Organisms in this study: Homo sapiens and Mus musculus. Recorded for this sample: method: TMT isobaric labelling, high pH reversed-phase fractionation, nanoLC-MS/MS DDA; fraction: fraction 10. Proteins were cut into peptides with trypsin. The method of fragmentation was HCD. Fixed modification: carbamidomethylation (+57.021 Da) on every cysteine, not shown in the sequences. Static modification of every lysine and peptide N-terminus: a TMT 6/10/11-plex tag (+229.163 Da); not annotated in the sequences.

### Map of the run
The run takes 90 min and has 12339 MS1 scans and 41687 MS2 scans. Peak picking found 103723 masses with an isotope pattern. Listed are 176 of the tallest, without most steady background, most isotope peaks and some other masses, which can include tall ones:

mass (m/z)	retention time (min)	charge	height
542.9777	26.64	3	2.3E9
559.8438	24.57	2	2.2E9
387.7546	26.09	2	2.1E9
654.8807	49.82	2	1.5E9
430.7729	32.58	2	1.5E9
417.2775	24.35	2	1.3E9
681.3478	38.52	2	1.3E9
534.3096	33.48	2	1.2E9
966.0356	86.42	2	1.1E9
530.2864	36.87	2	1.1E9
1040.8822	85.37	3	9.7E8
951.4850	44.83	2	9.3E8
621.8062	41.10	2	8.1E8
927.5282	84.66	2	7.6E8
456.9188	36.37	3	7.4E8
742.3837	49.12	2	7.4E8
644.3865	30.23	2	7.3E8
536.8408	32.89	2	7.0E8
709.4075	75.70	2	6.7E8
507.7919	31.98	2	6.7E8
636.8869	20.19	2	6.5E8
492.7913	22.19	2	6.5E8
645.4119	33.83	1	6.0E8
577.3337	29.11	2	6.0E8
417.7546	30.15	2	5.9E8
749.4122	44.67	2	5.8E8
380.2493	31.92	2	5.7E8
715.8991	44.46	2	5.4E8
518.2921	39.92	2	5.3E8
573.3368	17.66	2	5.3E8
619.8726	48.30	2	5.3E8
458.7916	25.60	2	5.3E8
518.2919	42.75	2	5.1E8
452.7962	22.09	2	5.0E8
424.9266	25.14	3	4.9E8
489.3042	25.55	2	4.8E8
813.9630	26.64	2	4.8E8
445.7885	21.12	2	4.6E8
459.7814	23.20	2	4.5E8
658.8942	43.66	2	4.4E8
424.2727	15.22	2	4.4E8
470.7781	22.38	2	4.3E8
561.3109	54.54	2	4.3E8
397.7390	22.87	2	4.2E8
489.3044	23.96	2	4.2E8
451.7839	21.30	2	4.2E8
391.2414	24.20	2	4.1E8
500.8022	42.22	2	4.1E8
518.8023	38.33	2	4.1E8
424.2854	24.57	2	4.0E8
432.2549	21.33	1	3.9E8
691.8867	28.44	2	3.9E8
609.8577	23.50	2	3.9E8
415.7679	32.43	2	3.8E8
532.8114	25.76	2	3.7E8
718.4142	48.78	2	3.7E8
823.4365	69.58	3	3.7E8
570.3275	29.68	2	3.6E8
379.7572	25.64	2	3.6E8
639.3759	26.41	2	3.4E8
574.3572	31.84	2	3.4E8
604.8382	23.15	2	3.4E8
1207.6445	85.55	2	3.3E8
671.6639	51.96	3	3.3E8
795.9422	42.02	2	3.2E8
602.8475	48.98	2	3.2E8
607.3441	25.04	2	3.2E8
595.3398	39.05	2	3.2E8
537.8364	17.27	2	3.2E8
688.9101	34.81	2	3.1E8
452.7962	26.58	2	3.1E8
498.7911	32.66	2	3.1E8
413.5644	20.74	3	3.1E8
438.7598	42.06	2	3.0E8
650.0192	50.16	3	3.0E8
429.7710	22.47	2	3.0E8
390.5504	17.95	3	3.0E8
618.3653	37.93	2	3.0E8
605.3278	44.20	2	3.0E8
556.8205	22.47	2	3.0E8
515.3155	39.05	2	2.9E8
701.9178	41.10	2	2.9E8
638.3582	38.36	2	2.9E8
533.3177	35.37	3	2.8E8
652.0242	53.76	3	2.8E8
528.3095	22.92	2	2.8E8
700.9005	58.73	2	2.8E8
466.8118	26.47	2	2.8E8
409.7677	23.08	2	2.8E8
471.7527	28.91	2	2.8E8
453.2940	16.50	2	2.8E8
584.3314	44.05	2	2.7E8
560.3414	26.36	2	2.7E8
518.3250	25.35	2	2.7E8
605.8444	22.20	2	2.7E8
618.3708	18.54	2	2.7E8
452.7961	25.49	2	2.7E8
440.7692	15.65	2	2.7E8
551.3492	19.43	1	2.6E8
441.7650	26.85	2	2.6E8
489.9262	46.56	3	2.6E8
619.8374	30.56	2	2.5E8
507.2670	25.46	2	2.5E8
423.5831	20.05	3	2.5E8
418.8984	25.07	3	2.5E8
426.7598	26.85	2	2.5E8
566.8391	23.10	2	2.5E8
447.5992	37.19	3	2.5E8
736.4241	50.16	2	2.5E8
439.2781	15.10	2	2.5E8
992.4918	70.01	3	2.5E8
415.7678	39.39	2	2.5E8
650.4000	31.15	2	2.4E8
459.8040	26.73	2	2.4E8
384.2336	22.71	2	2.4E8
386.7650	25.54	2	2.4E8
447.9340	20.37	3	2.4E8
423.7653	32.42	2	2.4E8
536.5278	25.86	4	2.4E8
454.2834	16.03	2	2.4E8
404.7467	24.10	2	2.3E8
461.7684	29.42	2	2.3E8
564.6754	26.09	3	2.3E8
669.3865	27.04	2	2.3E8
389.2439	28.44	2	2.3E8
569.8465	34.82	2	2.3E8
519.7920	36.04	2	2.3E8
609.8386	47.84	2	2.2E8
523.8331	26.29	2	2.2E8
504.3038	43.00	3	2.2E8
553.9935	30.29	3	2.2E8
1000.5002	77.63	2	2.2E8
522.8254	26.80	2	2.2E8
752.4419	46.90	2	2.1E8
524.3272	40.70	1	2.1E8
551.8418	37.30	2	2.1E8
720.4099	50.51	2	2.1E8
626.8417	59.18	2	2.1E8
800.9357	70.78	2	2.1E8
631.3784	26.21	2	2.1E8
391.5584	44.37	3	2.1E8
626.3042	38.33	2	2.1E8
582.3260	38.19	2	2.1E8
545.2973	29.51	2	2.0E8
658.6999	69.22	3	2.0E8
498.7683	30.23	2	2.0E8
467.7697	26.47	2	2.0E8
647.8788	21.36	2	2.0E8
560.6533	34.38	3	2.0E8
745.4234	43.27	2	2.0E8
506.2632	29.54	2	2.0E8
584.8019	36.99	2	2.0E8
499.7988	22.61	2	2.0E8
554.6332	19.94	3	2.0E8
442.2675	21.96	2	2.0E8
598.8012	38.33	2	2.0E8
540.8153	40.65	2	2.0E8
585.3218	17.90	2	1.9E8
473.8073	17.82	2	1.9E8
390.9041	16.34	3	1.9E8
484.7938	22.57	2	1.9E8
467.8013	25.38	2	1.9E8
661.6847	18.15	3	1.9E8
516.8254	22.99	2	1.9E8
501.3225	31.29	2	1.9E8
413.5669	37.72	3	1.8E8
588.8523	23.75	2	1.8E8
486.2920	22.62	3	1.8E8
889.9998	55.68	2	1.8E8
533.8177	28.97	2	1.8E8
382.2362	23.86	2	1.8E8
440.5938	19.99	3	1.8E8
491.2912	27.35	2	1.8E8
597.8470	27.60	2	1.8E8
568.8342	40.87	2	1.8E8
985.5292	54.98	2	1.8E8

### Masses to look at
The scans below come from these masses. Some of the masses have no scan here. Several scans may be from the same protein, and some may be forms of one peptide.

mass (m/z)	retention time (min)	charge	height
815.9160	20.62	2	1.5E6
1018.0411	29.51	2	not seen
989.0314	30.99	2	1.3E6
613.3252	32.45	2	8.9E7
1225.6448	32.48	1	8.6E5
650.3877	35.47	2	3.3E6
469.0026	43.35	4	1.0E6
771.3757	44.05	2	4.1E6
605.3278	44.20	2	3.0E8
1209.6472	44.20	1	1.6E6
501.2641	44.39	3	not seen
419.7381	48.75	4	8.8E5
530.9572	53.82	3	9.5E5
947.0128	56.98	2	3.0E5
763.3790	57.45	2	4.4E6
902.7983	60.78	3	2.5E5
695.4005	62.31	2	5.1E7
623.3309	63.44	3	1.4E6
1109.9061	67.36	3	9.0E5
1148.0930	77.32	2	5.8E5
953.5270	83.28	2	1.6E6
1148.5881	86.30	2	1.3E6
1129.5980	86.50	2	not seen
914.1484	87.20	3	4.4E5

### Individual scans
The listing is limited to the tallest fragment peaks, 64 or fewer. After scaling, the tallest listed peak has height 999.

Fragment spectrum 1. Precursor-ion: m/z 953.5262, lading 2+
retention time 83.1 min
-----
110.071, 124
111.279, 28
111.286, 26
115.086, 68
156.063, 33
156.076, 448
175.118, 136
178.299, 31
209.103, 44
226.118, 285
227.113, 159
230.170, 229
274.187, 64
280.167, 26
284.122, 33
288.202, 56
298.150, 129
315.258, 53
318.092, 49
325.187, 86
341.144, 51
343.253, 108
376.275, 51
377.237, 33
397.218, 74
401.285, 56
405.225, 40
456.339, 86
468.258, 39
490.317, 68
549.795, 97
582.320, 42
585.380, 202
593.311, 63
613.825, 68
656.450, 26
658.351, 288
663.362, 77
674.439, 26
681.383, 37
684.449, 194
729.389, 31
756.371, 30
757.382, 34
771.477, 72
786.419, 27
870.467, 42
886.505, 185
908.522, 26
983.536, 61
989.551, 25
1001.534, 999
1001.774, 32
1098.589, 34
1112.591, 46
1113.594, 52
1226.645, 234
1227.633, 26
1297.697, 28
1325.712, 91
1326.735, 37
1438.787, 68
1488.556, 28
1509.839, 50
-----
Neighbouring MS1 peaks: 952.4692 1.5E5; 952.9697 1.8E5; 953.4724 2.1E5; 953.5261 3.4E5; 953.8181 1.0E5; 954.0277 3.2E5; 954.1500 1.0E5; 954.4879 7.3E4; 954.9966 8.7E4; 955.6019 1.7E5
Ion assignments:
1001.534 → b7
156.076 → y1
226.118 → internal PQ
1226.645 → b9
230.170 → cleaved tag
585.380 → b3
684.449 → b4
886.505 → b6
227.113 → y2
298.150 → y3
110.071 → immonium H
343.253 → b1
1325.712 → b10
325.187 → internal PQV
456.339 → b2
397.218 → y4
771.477 → b5
1438.787 → b11
315.258 → a1
341.144 → internal DPQ
1509.839 → b12
318.092 → internal SDD
209.103 → y2-H2O
468.258 → y5
1098.589 → b8
656.450 → a4
Hits:
1. LLEVSDDPQVLAVAAH: 99%

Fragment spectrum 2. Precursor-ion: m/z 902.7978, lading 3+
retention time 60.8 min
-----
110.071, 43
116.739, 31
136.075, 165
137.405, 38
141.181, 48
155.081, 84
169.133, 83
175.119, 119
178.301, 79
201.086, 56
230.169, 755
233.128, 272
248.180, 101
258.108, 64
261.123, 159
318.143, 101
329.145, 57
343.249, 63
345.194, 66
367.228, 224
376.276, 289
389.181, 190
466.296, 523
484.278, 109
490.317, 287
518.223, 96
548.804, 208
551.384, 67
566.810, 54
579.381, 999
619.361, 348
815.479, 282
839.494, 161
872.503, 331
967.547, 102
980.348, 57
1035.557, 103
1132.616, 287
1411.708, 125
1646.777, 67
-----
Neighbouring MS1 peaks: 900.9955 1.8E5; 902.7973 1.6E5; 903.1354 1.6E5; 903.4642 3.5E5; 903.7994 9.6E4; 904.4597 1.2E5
Ion assignments:
579.381 → b3
230.169 → cleaved tag
466.296 → b2
619.361 → y3
872.503 → y6
376.276 → y1
1132.616 → y8
490.317 → y2
815.479 → y5
233.128 → internal PY-CO
367.228 → b1
548.804 → b7^2
389.181 → internal PYQ
136.075 → immonium Y
839.494 → b5
261.123 → internal PY
1411.708 → b10
484.278 → b6^2
1035.557 → y7
967.547 → b6
318.143 → internal PYG
518.223 → internal PYQE
155.081 → internal GP
551.384 → a3
258.108 → internal QE
329.145 → internal QEA
201.086 → internal EA
566.810 → y8^2
110.071 → immonium H
Hits:
1. HVLPYQEAEDYPYGPVENK: 99%

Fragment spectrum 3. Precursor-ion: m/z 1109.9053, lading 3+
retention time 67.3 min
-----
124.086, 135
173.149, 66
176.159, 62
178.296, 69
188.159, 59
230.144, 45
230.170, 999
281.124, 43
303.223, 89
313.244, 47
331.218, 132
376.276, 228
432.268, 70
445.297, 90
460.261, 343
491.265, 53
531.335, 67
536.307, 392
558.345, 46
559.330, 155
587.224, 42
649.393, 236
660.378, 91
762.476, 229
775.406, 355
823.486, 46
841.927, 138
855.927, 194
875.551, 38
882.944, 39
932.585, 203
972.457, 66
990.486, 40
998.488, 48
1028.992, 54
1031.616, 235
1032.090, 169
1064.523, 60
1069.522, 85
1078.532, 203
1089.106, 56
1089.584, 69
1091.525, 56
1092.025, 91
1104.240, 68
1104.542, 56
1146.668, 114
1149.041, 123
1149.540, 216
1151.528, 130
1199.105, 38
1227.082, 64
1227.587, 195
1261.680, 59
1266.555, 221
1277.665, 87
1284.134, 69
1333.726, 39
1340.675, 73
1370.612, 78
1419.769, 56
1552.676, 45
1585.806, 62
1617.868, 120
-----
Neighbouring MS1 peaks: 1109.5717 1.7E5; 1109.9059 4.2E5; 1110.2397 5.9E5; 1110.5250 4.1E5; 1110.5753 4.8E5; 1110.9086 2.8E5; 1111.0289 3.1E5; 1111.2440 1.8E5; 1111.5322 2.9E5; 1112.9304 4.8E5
Ion assignments:
230.170 → cleaved tag
536.307 → y2
775.406 → b5
460.261 → b2
649.393 → y3
762.476 → y4
376.276 → y1
1266.555 → b10
1149.540 → b18^2 M+1
932.585 → y6
855.927 → b12^2
559.330 → b3
331.218 → b1
1151.528 → b9
1149.041 → b18^2
1617.868 → y13
1146.668 → y8
1092.025 → b17^2 M+1
660.378 → b4
445.297 → internal SK
303.223 → a1
432.268 → a2
1104.240 → precursor-NH3^3
531.335 → a3
1227.082 → b20^2
1091.525 → b17^2
1419.769 → y11
1089.106 → y16^2
998.488 → b15^2
875.551 → y5
Hits:
1. TEVTDSSSDDSKPTSADDVGILICK: 99%

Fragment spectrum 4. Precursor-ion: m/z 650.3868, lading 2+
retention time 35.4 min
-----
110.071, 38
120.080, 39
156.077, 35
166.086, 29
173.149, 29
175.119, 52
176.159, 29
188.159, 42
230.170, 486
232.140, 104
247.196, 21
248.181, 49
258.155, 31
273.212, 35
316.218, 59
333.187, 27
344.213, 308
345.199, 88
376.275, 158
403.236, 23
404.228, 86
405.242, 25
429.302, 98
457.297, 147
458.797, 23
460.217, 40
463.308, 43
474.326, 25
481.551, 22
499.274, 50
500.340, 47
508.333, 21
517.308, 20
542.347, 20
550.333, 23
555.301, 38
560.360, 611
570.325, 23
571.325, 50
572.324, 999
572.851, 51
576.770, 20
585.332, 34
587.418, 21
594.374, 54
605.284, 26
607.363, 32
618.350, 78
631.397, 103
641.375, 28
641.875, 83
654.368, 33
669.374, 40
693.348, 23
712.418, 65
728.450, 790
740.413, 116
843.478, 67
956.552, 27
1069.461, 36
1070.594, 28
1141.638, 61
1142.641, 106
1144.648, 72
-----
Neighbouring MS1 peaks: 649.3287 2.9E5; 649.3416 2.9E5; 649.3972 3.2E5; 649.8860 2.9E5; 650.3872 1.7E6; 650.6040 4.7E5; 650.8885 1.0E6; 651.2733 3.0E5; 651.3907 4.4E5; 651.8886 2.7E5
Ion assignments:
572.324 → b3
728.450 → y5
560.360 → y3
230.170 → cleaved tag
344.213 → b1
376.275 → y1
457.297 → b2
740.413 → b5
631.397 → y4
429.302 → a2
641.875 → precursor-NH3^2
843.478 → y6
712.418 → a5
316.218 → a1
463.308 → y2
669.374 → b4
555.301 → b3-NH3
641.375 → precursor-H2O^2
956.552 → y7
542.347 → y3-H2O
Hits:
1. NLDPAPSK: 99%

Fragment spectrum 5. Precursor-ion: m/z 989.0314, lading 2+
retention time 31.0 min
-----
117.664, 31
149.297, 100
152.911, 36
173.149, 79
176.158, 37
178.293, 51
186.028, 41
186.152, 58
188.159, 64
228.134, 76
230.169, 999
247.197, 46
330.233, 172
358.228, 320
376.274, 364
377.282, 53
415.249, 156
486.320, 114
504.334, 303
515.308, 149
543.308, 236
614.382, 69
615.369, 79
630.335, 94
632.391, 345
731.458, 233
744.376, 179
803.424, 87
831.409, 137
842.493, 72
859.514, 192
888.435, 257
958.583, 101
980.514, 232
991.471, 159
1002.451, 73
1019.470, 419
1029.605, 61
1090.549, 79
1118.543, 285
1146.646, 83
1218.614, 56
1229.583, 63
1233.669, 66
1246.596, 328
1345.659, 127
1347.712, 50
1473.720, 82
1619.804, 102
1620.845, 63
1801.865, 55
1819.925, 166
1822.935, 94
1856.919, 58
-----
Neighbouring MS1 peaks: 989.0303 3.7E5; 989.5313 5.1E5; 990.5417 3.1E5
Ion assignments:
230.169 → cleaved tag
1019.470 → b8
376.274 → y1
632.391 → y3
1246.596 → b10
358.228 → b1
504.334 → y2
1118.543 → b9
888.435 → b7
543.308 → b3
731.458 → y4
980.514 → precursor-NH3^2
859.514 → y5
744.376 → b5
330.233 → a1
991.471 → a8
415.249 → b2
515.308 → a3
831.409 → b6
1345.659 → b11
486.320 → y2-H2O
1619.804 → y13
958.583 → y6
630.335 → b4
1146.646 → y8
1473.720 → b12
1090.549 → a9
615.369 → y3-NH3
228.134 → internal VQ
1002.451 → b8-NH3
842.493 → y5-NH3
614.382 → y3-H2O
1233.669 → y9
1229.583 → b10-NH3
1347.712 → y10
Hits:
1. QGQSNSGMVQVQQK: 99%

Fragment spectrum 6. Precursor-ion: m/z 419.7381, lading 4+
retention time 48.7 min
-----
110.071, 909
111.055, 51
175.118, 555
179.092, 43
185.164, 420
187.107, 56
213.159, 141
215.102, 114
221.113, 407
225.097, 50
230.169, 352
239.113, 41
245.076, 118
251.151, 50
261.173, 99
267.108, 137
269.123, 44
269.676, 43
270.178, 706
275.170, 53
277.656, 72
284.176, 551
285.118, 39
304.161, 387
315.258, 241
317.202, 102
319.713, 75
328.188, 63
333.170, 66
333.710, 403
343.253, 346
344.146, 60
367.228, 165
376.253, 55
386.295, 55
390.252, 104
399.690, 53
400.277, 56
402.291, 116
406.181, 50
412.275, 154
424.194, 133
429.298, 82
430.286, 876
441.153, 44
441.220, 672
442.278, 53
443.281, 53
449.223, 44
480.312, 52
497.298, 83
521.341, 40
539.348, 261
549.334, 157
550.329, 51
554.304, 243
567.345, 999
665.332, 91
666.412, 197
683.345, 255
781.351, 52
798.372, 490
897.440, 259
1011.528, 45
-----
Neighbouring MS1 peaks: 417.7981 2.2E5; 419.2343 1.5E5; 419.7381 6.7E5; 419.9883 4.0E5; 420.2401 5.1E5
Ion assignments:
567.345 → b3
110.071 → immonium H
430.286 → b2
441.220 → y3
175.118 → y1
284.176 → b3^2
798.372 → y6
185.164 → internal VI-CO
221.113 → y3^2
333.710 → b4^2
304.161 → y2
230.169 → cleaved tag
343.253 → b1
539.348 → a3
897.440 → y7
683.345 → y5
554.304 → y4
315.258 → a1
666.412 → b4
549.334 → b3-H2O
412.275 → b2-H2O
213.159 → internal VI
267.108 → internal HE
424.194 → y3-NH3
245.076 → internal DE
402.291 → a2
215.102 → internal VD
390.252 → b5^2
665.332 → y5-H2O
497.298 → b7^2
277.656 → y4^2
333.170 → y5-H2O^2
328.188 → internal IVD
344.146 → internal VDE
187.107 → internal VD-CO
399.690 → y6^2
275.170 → b3-H2O^2
781.351 → y6-NH3
251.151 → internal IH
225.097 → internal SH
449.223 → y7^2
239.113 → internal HE-CO
Hits:
1. ISHVIVDEIHER: 99%

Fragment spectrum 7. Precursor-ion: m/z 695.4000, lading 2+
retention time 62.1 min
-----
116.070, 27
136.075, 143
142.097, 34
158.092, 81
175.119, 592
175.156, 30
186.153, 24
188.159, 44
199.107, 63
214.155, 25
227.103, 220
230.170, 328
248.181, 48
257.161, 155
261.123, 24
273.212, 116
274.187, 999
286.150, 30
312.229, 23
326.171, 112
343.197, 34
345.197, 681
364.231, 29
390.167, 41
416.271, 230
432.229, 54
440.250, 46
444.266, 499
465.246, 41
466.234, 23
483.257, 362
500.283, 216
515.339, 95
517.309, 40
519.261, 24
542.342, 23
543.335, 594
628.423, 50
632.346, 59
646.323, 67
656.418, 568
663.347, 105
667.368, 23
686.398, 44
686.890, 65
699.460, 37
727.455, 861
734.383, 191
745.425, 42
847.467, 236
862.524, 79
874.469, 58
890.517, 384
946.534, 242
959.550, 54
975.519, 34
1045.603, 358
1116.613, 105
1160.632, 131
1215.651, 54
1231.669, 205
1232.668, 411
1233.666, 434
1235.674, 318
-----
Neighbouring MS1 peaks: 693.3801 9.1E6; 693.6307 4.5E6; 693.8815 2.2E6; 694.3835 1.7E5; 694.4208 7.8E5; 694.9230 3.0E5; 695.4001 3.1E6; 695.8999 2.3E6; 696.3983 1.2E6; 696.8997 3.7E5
Ion assignments:
274.187 → y2
727.455 → b5
345.197 → b1
543.335 → b3
175.119 → y1
656.418 → b4
444.266 → b2
890.517 → b6
483.257 → y4-NH3
1045.603 → y9
230.170 → cleaved tag
946.534 → y8
847.467 → y7
416.271 → a2
227.103 → internal PE
500.283 → y4
734.383 → y6
257.161 → y2-NH3
136.075 → immonium Y
326.171 → internal PEV
663.347 → y5
1116.613 → b8
515.339 → a3
158.092 → y1-NH3
862.524 → a6
646.323 → y5-NH3
686.890 → precursor-NH3^2
199.107 → internal PE-CO
628.423 → a4
686.398 → precursor-H2O^2
390.167 → internal YPE
699.460 → a5
261.123 → internal YP
312.229 → internal VVL
Hits:
1. DVVLAYPEVR: 99%

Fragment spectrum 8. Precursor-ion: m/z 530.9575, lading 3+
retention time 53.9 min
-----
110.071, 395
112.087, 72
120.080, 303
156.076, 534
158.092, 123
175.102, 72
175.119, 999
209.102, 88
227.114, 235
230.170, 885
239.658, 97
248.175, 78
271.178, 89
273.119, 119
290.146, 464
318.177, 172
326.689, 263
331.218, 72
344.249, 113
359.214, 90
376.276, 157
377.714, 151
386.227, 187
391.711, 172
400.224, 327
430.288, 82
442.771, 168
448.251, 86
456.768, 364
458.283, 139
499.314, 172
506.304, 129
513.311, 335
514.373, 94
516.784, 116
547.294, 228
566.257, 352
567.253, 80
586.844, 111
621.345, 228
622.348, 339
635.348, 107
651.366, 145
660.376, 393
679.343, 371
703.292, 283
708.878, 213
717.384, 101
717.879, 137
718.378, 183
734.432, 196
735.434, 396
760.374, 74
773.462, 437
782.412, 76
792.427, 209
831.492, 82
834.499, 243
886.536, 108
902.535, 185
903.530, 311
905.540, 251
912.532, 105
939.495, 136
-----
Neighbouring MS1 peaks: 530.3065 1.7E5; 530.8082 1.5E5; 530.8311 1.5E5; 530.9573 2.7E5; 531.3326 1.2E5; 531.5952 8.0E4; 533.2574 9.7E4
Ion assignments:
175.119 → y1
230.170 → cleaved tag
290.146 → y2
110.071 → immonium H
679.343 → y5
456.768 → b5^2
566.257 → y4
513.311 → b6^2
400.224 → b4^2
120.080 → immonium F
326.689 → b3^2
708.878 → b9^2
792.427 → y6
391.711 → b4-NH3^2
318.177 → b3-NH3^2
651.366 → b8^2
939.495 → y7
506.304 → b2-NH3
158.092 → y1-NH3
273.119 → y2-NH3
586.844 → b7^2
635.348 → b3-NH3
912.532 → b5
448.251 → b5-NH3^2
782.412 → b4-NH3
112.087 → immonium R-NH3
Hits:
1. RHEFLIFEDR: 99%

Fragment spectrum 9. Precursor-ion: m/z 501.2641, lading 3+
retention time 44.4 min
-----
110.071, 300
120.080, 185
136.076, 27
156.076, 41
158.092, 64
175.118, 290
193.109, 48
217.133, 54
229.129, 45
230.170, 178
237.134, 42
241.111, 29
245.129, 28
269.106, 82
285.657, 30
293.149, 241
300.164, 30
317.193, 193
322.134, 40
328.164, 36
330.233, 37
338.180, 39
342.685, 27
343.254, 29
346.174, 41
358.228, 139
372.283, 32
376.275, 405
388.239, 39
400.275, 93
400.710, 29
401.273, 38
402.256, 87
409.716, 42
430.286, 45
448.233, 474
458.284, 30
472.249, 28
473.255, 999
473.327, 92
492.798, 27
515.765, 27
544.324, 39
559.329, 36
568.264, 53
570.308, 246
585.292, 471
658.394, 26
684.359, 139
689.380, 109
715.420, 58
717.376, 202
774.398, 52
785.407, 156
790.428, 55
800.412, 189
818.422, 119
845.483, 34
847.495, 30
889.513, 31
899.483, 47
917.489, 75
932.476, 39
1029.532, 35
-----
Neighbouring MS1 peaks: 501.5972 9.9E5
Ion assignments:
473.255 → b2
448.233 → y4
585.292 → y5
110.071 → immonium H
175.118 → y1
570.308 → b3
293.149 → y5^2
717.376 → b4
317.193 → y3
800.412 → b5-H2O
120.080 → immonium F
230.170 → cleaved tag
785.407 → y7
358.228 → b1
684.359 → y6
818.422 → b5
689.380 → a4
269.106 → internal HM
917.489 → b6
158.092 → y1-NH3
790.428 → a5
217.133 → internal PF-CO
568.264 → y5-NH3
899.483 → b6-H2O
229.129 → y2-NH3
237.134 → internal VH
346.174 → internal PFT
338.180 → internal TVH
932.476 → y8
330.233 → a1
328.164 → internal PFT-H2O
1029.532 → y9
300.164 → y3-NH3
241.111 → internal HM-CO
245.129 → internal PF
342.685 → y6^2
Hits:
1. QDPFTVHMAAR: 99%

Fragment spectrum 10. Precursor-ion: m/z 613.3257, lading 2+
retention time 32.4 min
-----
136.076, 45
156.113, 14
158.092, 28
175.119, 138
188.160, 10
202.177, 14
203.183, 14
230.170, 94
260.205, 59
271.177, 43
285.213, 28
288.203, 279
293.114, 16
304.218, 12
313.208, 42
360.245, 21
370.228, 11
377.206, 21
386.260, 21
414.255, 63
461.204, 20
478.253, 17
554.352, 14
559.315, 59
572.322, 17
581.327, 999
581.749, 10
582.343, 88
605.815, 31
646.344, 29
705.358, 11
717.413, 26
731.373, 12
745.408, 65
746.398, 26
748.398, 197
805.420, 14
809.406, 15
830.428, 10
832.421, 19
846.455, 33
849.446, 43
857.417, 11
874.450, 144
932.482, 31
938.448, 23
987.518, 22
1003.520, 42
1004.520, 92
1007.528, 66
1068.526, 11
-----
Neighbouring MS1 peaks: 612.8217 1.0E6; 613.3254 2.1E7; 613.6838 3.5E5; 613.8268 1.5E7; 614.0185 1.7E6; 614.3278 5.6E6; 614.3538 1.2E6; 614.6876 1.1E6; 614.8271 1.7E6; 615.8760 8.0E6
Ion assignments:
581.327 → precursor-CH4SO^2
288.203 → y2
748.398 → y6
874.450 → b6-CH4SO
175.119 → y1
230.170 → cleaved tag
582.343 → b4-CH4SO
745.408 → b5-CH4SO
414.255 → b2-CH4SO
136.076 → immonium Y
271.177 → y2-NH3
849.446 → y7
646.344 → b4
158.092 → y1-NH3
938.448 → b6
377.206 → b1
461.204 → internal PAYE
832.421 → y7-NH3
478.253 → b2
809.406 → b5
731.373 → y6-NH3
Hits:
1. M[Oxidation]TPAYEIR: 99%

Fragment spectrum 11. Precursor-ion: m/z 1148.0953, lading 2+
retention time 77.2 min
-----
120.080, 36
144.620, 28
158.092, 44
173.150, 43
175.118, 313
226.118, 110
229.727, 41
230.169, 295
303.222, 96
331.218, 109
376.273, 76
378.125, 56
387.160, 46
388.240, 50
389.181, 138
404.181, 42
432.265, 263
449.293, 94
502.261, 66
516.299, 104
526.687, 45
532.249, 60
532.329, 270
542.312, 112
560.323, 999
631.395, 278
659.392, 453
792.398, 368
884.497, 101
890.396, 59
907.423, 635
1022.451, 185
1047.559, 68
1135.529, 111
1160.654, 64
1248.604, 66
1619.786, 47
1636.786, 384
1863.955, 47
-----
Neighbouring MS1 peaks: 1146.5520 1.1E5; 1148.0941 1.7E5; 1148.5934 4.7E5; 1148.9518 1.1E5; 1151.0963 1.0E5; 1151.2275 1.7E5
Ion assignments:
560.323 → b3
907.423 → y7
659.392 → b4
1636.786 → y13
792.398 → y6
175.118 → y1
230.169 → cleaved tag
631.395 → a4
532.329 → a3
432.265 → b2
1022.451 → y8
389.181 → internal PQY
542.312 → b3-H2O
1135.529 → y9
226.118 → internal PQ
331.218 → b1
884.497 → b6
303.222 → a1
1047.559 → b7
502.261 → internal PQYI
1248.604 → y10
1160.654 → b8
532.249 → y4
890.396 → y7-NH3
378.125 → internal DDF
1619.786 → y13-NH3
1863.955 → y15
387.160 → y3-NH3
158.092 → y1-NH3
404.181 → y3
120.080 → immonium F
Hits:
1. TTQVPQYILDDFIQNDR: 99%

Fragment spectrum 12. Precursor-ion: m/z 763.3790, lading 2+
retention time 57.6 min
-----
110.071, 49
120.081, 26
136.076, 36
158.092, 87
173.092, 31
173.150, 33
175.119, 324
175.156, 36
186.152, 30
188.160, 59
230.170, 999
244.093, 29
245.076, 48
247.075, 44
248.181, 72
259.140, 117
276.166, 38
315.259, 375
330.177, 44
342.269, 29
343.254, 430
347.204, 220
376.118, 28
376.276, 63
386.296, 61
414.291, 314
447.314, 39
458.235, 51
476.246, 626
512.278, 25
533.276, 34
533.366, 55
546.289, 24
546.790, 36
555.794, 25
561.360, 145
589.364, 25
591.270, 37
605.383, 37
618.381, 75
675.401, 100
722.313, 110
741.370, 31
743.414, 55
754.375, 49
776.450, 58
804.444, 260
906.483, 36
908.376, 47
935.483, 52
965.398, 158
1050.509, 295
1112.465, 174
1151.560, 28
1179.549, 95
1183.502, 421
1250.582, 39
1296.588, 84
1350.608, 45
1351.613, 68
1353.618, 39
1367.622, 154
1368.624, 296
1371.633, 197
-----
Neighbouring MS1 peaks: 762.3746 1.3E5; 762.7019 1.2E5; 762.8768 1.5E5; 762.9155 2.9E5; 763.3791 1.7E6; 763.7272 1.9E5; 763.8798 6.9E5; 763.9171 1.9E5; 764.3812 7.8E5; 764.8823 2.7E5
Ion assignments:
230.170 → cleaved tag
476.246 → y4
343.254 → b1
1183.502 → y11
315.259 → a1
175.119 → y1
414.291 → b2
1050.509 → b8
804.444 → b6
347.204 → y3
1112.465 → y10
965.398 → y9
561.360 → b3
259.140 → y2-NH3
722.313 → y6
675.401 → b5
1179.549 → b9
158.092 → y1-NH3
618.381 → b4
386.296 → a2
776.450 → a6
533.366 → a3
935.483 → b7
458.235 → y4-H2O
754.375 → precursor-H2O^2
245.076 → internal DE
908.376 → y8
330.177 → y3-NH3
247.075 → internal MD
1250.582 → b10
276.166 → y2
591.270 → y5
173.092 → internal AT
244.093 → internal GGE
1151.560 → a9
376.118 → internal EMD
120.081 → immonium F
Hits:
1. IAFGGEMDEATR: 99%

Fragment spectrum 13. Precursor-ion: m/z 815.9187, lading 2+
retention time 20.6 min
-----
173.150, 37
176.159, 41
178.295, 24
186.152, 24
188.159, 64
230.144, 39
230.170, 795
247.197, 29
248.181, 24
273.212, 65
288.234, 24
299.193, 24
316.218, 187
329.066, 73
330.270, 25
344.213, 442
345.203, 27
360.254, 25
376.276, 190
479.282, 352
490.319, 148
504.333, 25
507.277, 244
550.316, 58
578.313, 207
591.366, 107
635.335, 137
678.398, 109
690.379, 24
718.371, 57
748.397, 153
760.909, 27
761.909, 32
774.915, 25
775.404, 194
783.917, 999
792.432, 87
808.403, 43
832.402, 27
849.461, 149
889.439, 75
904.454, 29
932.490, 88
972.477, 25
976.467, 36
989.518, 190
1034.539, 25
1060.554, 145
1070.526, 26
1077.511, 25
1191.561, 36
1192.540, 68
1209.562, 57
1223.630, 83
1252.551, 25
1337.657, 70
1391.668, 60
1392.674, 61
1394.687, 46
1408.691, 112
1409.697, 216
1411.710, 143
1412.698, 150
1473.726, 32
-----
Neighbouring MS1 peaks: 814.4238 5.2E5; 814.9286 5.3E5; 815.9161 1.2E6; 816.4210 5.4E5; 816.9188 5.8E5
Ion assignments:
783.917 → precursor-CH4SO^2
230.170 → cleaved tag
344.213 → b1
479.282 → a2
507.277 → b2
578.313 → b3
376.276 → y1
989.518 → y8-CH4SO
316.218 → a1
849.461 → y6
490.319 → y2
1060.554 → y9-CH4SO
635.335 → b4
678.398 → y4
591.366 → y3
1223.630 → y10-CH4SO
889.439 → b7-CH4SO
550.316 → a3
718.371 → b5-CH4SO
1191.561 → b10-CH4SO
976.467 → b8-CH4SO
1077.511 → b9-CH4SO
Hits:
1. NYAGM[Oxidation]GNSTNK: 99%

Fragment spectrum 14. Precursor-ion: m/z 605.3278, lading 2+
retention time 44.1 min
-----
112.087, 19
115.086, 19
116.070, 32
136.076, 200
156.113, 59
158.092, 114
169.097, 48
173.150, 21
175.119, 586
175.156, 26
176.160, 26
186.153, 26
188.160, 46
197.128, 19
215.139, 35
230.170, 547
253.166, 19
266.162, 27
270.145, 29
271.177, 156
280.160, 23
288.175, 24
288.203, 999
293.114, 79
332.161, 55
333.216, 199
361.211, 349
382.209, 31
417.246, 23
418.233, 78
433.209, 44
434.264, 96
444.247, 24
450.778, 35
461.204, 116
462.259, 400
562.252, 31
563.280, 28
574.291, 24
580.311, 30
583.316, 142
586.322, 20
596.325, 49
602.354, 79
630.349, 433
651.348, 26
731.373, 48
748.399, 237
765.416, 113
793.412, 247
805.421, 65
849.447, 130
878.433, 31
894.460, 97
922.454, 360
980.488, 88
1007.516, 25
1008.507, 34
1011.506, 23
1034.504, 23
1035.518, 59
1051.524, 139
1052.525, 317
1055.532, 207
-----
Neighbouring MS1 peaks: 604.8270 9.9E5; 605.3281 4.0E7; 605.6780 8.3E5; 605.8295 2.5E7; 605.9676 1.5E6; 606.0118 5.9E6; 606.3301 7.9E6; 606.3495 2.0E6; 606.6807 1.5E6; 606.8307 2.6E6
Relative to scan 10, this peptide measures about 16.00 Da lighter. The peaks in common include that scan's y1, y2, y6 and y7. Moved by the same mass: scan 10's b1 to 361.211, b2 to 462.259, b4 to 630.349, b5 to 793.412, b6 to 922.454.
Ion assignments:
288.203 → y2
175.119 → y1
230.170 → cleaved tag
630.349 → b4
462.259 → b2
922.454 → b6
361.211 → b1
793.412 → b5
748.399 → y6
136.076 → immonium Y
333.216 → a1
271.177 → y2-NH3
849.447 → y7
461.204 → internal PAYE
158.092 → y1-NH3
765.416 → a5
894.460 → a6
434.264 → a2
602.354 → a4
293.114 → internal YE
332.161 → internal PAY
596.325 → precursor-H2O^2
169.097 → internal PA
731.373 → y6-NH3
433.209 → internal TPAY
580.311 → y4
270.145 → internal TPA
563.280 → y4-NH3
651.348 → y5
574.291 → internal PAYEI
444.247 → b2-H2O
417.246 → y3
112.087 → immonium R-NH3
Hits:
1. MTPAYEIR: 99%

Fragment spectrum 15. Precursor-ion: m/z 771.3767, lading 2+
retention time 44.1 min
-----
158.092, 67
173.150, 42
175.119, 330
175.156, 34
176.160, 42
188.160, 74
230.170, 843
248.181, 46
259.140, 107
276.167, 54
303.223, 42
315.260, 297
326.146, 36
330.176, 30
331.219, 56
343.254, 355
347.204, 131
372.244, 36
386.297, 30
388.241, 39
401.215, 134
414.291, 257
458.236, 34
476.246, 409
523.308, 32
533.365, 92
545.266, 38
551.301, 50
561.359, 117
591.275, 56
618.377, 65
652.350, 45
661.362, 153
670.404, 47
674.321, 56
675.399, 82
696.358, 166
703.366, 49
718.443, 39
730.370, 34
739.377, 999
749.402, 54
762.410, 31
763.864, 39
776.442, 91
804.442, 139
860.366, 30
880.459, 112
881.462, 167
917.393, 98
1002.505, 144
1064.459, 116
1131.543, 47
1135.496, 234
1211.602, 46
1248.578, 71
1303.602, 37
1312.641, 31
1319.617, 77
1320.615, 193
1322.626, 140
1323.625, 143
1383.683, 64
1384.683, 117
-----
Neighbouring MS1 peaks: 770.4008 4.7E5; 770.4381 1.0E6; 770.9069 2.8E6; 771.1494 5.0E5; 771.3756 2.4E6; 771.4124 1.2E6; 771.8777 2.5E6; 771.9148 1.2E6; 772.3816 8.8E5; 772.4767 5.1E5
Compared with scan 12, the neutral mass is about 16.00 Da heavier. Shared peaks include that scan's b4, b5, b6, y1, y2, y3, y4 and y5.
Ion assignments:
739.377 → precursor-CH4SO^2
230.170 → cleaved tag
476.246 → y4
343.254 → b1
175.119 → y1
315.260 → a1
414.291 → b2
1135.496 → y11-CH4SO
1002.505 → b8-CH4SO
804.442 → b6
347.204 → y3
561.359 → b3
1064.459 → y10-CH4SO
259.140 → y2-NH3
917.393 → y9-CH4SO
533.365 → a3
675.399 → b5
1248.578 → b10-H2O
158.092 → y1-NH3
618.377 → b4
591.275 → y5
276.167 → y2
458.236 → y4-H2O
330.176 → y3-NH3
386.297 → a2
Hits:
1. IAFGGEM[Oxidation]DEATR: 99%

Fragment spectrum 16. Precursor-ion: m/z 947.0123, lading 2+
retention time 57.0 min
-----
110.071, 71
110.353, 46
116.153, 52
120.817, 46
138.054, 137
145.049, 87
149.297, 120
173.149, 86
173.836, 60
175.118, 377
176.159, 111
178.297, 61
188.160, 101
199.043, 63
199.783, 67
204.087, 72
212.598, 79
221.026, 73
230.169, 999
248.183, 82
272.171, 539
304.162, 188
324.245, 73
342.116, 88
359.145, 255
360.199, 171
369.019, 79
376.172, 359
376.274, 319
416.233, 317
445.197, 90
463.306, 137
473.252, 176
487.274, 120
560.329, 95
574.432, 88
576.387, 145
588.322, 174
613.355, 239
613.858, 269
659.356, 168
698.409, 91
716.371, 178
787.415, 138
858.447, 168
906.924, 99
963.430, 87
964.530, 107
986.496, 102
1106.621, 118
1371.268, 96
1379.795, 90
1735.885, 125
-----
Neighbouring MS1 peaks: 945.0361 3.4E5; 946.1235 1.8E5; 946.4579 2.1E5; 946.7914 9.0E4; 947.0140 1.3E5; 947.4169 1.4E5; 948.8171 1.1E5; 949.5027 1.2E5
Ion assignments:
230.169 → cleaved tag
376.274 → y1
416.233 → b2
716.371 → b6
588.322 → b4
659.356 → b5
858.447 → b8
576.387 → y3
787.415 → b7
463.306 → y2
487.274 → b3
1106.621 → y9
964.530 → y7
986.496 → b10
Hits:
1. ADATAGAAAGAMELSK: 99%

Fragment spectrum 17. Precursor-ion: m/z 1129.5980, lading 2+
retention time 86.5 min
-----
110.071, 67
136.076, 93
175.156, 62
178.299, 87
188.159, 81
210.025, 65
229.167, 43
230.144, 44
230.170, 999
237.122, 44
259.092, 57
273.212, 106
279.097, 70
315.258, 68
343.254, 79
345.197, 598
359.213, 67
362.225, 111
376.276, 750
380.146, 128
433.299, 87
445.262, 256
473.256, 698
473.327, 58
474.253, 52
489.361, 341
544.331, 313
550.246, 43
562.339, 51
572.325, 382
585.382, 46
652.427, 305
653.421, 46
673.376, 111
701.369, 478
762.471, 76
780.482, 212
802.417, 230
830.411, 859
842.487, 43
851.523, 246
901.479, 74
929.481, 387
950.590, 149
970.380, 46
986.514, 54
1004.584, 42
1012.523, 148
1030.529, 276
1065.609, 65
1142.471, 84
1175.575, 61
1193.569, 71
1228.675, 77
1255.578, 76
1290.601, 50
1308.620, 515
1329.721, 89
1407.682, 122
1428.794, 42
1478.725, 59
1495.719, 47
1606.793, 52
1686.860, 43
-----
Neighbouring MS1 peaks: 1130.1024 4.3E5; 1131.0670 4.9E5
Ion assignments:
230.170 → cleaved tag
830.411 → b5
376.276 → y1
473.256 → b2
345.197 → b1
1308.620 → b9
701.369 → b4
929.481 → b6
572.325 → b3
489.361 → y2
544.331 → a3
652.427 → y3
1030.529 → b7
445.262 → a2
851.523 → y5
802.417 → a5
780.482 → y4
950.590 → y6
1012.523 → b7-H2O
380.146 → internal TYD
1407.682 → b10
673.376 → a4
136.076 → immonium Y
1329.721 → y9
1228.675 → y8
762.471 → y4-H2O
901.479 → a6
279.097 → internal YD
1065.609 → y7
1175.575 → b8-H2O
1478.725 → b11
259.092 → internal EE
1606.793 → b12
1290.601 → b9-H2O
1428.794 → y10
Hits:
1. DQVEEVTYDVAQYIK: 99%

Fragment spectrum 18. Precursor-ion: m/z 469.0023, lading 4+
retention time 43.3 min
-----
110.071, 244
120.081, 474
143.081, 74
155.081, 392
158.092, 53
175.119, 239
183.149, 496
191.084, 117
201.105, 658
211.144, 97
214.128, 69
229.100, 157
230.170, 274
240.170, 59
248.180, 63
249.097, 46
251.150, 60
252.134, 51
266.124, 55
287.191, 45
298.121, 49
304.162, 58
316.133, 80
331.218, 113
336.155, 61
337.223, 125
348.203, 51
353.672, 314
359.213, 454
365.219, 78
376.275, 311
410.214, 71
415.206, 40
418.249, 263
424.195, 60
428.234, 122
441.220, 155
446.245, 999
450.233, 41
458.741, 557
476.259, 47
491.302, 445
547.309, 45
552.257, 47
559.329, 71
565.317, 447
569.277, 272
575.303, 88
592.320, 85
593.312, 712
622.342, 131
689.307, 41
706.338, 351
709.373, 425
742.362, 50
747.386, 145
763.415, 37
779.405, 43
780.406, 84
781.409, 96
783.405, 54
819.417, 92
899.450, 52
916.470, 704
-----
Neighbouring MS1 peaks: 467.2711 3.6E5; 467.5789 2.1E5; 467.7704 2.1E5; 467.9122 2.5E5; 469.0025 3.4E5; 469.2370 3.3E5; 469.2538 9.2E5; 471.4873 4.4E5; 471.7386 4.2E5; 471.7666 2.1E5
Ion assignments:
446.245 → b2
593.312 → b3
916.470 → y7
458.741 → y7^2
183.149 → internal PI-CO
120.081 → immonium F
359.213 → b1
565.317 → a3
155.081 → internal PG
706.338 → y5
353.672 → y5^2
230.170 → cleaved tag
569.277 → y4
418.249 → a2
110.071 → immonium H
175.119 → y1
441.220 → y3
747.386 → b5
428.234 → b2-H2O
331.218 → a1
211.144 → internal PI
819.417 → y6
575.303 → b3-H2O
592.320 → y10^2
365.219 → internal PGPI
410.214 → y6^2
424.195 → y3-NH3
251.150 → internal LH
304.162 → y2
266.124 → internal HQ
158.092 → y1-NH3
899.450 → y7-NH3
252.134 → internal PGP
348.203 → internal PLH
742.362 → internal PLHQHE
552.257 → y4-NH3
476.259 → internal PLHQ
689.307 → y5-NH3
Hits:
1. ESFPGPIPLHQHER: 99%

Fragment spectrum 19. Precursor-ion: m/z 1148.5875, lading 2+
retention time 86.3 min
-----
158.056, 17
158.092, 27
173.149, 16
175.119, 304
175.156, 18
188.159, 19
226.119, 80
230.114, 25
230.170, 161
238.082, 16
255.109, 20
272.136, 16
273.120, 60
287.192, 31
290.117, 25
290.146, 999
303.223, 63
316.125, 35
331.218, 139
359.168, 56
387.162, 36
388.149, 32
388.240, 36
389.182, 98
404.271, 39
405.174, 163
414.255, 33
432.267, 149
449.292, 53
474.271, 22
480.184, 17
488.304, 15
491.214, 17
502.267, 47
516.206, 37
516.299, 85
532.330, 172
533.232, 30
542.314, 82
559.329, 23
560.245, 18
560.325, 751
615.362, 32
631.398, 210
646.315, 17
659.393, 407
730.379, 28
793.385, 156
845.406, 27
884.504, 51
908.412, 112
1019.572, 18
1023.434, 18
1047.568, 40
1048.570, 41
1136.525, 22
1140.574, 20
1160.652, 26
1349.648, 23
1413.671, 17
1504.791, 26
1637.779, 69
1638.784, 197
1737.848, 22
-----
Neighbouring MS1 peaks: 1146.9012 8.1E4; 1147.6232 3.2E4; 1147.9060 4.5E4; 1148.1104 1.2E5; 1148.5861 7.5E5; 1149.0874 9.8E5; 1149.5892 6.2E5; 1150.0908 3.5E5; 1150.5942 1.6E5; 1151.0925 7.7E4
Against scan 11, the neutral mass is about 0.98 Da heavier. Recurring here: scan 11's b1, b2, b3, b4, b6, b7, b8 and y1. Shifted by that mass: that scan's y3 to 405.174, y4 to 533.232, y6 to 793.385, y7 to 908.412, y8 to 1023.434.
Ion assignments:
290.146 → y2
560.325 → b3
659.393 → b4
175.119 → y1
631.398 → a4
532.330 → a3
405.174 → y3
230.170 → cleaved tag
793.385 → y6
432.267 → b2
331.218 → b1
908.412 → y7
389.182 → internal PQY
542.314 → b3-H2O
226.119 → internal PQ
1637.779 → y13
303.223 → a1
273.120 → y2-NH3
884.504 → b6
502.267 → internal PQYI
1048.570 → b7 M+1
1047.568 → b7
404.271 → a2
516.206 → y4-NH3
387.162 → y3-H2O
414.255 → b2-H2O
388.149 → y3-NH3
533.232 → y4
730.379 → internal PQYILD
158.092 → y1-NH3
1160.652 → b8
230.114 → internal TQ
1136.525 → y9
1023.434 → y8
1019.572 → a7
646.315 → y5
491.214 → internal LDDF
272.136 → y2-H2O
Hits:
1. TTQVPQYILDDFIQN[Deamidated]DR: 99%

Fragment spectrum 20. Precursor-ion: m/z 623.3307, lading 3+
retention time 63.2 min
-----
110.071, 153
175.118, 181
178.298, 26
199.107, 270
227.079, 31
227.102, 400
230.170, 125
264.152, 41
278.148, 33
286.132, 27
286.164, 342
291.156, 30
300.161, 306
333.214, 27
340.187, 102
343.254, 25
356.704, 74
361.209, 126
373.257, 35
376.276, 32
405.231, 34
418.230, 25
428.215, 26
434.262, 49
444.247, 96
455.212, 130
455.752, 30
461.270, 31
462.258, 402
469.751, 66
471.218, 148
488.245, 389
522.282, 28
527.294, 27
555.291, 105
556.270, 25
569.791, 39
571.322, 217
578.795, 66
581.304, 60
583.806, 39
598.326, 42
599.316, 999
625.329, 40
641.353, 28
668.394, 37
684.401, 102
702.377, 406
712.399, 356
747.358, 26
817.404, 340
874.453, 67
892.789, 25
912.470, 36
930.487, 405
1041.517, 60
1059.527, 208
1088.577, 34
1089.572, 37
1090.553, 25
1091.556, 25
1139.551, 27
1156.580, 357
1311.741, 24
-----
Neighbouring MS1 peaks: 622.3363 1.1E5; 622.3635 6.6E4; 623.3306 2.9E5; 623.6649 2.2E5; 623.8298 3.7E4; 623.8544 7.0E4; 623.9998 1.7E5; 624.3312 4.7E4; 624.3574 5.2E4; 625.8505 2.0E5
Ion assignments:
599.316 → b3
702.377 → y6
930.487 → y8
462.258 → b2
227.102 → internal PE
488.245 → y4
1156.580 → y10
712.399 → b4
817.404 → y7
300.161 → b3^2
199.107 → internal PE-CO
571.322 → a3
1059.527 → y9
175.118 → y1
110.071 → immonium H
471.218 → y4-NH3
455.212 → internal PELD
361.209 → b1
230.170 → cleaved tag
340.187 → internal LPE
684.401 → a4
444.247 → b2-H2O
356.704 → b4^2
469.751 → b6^2
578.795 → y10^2
1041.517 → y9-H2O
581.304 → b3-H2O
434.262 → a2
625.329 → b9-H2O^2
569.791 → y10-H2O^2
583.806 → b8^2
912.470 → y8-H2O
405.231 → b5^2
291.156 → b3-H2O^2
1139.551 → y10-NH3
333.214 → a1
Hits:
1. MTHLPELDTLPSER: 99%

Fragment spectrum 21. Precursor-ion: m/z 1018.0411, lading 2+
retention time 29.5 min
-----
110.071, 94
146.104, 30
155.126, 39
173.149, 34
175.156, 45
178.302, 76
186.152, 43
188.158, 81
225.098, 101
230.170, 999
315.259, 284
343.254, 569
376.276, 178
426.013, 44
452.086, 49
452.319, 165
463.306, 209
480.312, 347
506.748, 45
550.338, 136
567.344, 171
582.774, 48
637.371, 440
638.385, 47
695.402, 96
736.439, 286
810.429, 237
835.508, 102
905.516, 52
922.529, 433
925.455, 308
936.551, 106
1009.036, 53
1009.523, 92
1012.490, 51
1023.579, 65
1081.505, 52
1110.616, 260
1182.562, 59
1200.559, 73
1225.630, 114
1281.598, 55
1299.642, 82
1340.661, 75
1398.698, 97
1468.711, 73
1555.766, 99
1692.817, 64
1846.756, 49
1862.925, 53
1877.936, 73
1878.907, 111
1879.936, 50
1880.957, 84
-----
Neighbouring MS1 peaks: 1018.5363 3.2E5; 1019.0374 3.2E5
Ion assignments:
230.170 → cleaved tag
343.254 → b1
637.371 → y4
480.312 → b2
925.455 → b6
736.439 → y5
315.259 → a1
1110.616 → y9
810.429 → b5
463.306 → y2
376.276 → y1
567.344 → b3
452.319 → a2
550.338 → y3
936.551 → y7
835.508 → y6
225.098 → internal HS
1555.766 → y13
1398.698 → b11
695.402 → b4
110.071 → immonium H
1009.523 → precursor-NH3^2
1299.642 → b10
1340.661 → y11
1200.559 → b9
1023.579 → y8
1692.817 → y14
1182.562 → b9-H2O
1009.036 → precursor-H2O^2
1081.505 → b8-H2O
1012.490 → b7
506.748 → b7^2
Hits:
1. LHSQDDSSTVVSSSK: 99%

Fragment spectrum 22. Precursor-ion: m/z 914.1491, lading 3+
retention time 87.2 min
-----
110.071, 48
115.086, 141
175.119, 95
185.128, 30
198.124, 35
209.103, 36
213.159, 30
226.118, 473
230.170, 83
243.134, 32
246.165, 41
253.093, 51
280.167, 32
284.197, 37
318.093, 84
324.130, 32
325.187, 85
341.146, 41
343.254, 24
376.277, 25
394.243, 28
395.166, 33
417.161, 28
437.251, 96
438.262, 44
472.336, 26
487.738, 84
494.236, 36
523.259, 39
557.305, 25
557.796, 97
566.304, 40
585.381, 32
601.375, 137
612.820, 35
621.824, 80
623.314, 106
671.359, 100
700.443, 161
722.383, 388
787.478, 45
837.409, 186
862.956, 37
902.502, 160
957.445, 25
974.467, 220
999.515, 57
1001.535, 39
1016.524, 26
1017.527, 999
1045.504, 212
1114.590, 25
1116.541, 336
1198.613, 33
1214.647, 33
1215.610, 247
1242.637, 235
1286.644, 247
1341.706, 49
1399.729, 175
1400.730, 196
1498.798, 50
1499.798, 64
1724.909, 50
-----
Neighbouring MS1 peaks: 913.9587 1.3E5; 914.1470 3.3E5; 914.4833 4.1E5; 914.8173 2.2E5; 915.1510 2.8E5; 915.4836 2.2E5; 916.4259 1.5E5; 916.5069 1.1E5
Ion assignments: none
Hits: no confident match

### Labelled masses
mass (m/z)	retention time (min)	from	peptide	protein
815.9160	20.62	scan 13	NYAGM[Oxidation]GNSTNK	Dhx9
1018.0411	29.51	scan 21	LHSQDDSSTVVSSSK	Bptf
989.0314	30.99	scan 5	QGQSNSGMVQVQQK	Bptf
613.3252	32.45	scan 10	M[Oxidation]TPAYEIR	Dhx9
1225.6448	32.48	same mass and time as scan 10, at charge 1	M[Oxidation]TPAYEIR	Dhx9
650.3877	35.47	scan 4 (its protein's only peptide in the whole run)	NLDPAPSK	Slc37a4 (rests on one peptide)
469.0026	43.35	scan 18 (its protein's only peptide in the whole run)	ESFPGPIPLHQHER	Zeb2 (rests on one peptide)
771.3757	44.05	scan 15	IAFGGEM[Oxidation]DEATR	Aldh3a2
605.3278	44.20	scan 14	MTPAYEIR	Dhx9
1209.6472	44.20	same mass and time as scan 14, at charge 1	MTPAYEIR	Dhx9
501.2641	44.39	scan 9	QDPFTVHMAAR	Atp6v1h
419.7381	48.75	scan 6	ISHVIVDEIHER	Dhx9
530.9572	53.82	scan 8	RHEFLIFEDR	Umps
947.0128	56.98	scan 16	ADATAGAAAGAMELSK	Bptf
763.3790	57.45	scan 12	IAFGGEMDEATR	Aldh3a2
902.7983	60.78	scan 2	HVLPYQEAEDYPYGPVENK	Bptf
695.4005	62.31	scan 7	DVVLAYPEVR	Dhx9
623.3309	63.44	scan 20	MTHLPELDTLPSER	Sec24b
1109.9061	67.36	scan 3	TEVTDSSSDDSKPTSADDVGILICK	Bptf
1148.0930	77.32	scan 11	TTQVPQYILDDFIQNDR	Dhx9
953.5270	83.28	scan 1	LLEVSDDPQVLAVAAH	Atp6v1h
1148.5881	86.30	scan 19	TTQVPQYILDDFIQN[Deamidated]DR	Dhx9
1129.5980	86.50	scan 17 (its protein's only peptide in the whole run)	DQVEEVTYDVAQYIK	Rassf2 (rests on one peptide)
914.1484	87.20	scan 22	unassigned	-

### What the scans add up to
- Scans 1 and 9: 2 peptides of V-type proton ATPase subunit H (Atp6v1h, Q8BVE3). These scans cover residues 133-143 and 397-412 of its 483 residues.
- Scans 2, 3, 5, 16 and 21: 5 peptides of Bromodomain PHD finger transcription factor (Bptf, A2A654). These scans cover residues 354-372, 1103-1118, 1336-1360, 1364-1378 and 2121-2134 of its 3036 residues.
- Scans 6, 7, 10, 11, 13, 14 and 19: 5 peptides of ATP-dependent RNA helicase A (Dhx9, O70133). These scans cover residues 17-24, 44-54, 420-436, 507-518 and 531-540 of its 1380 residues.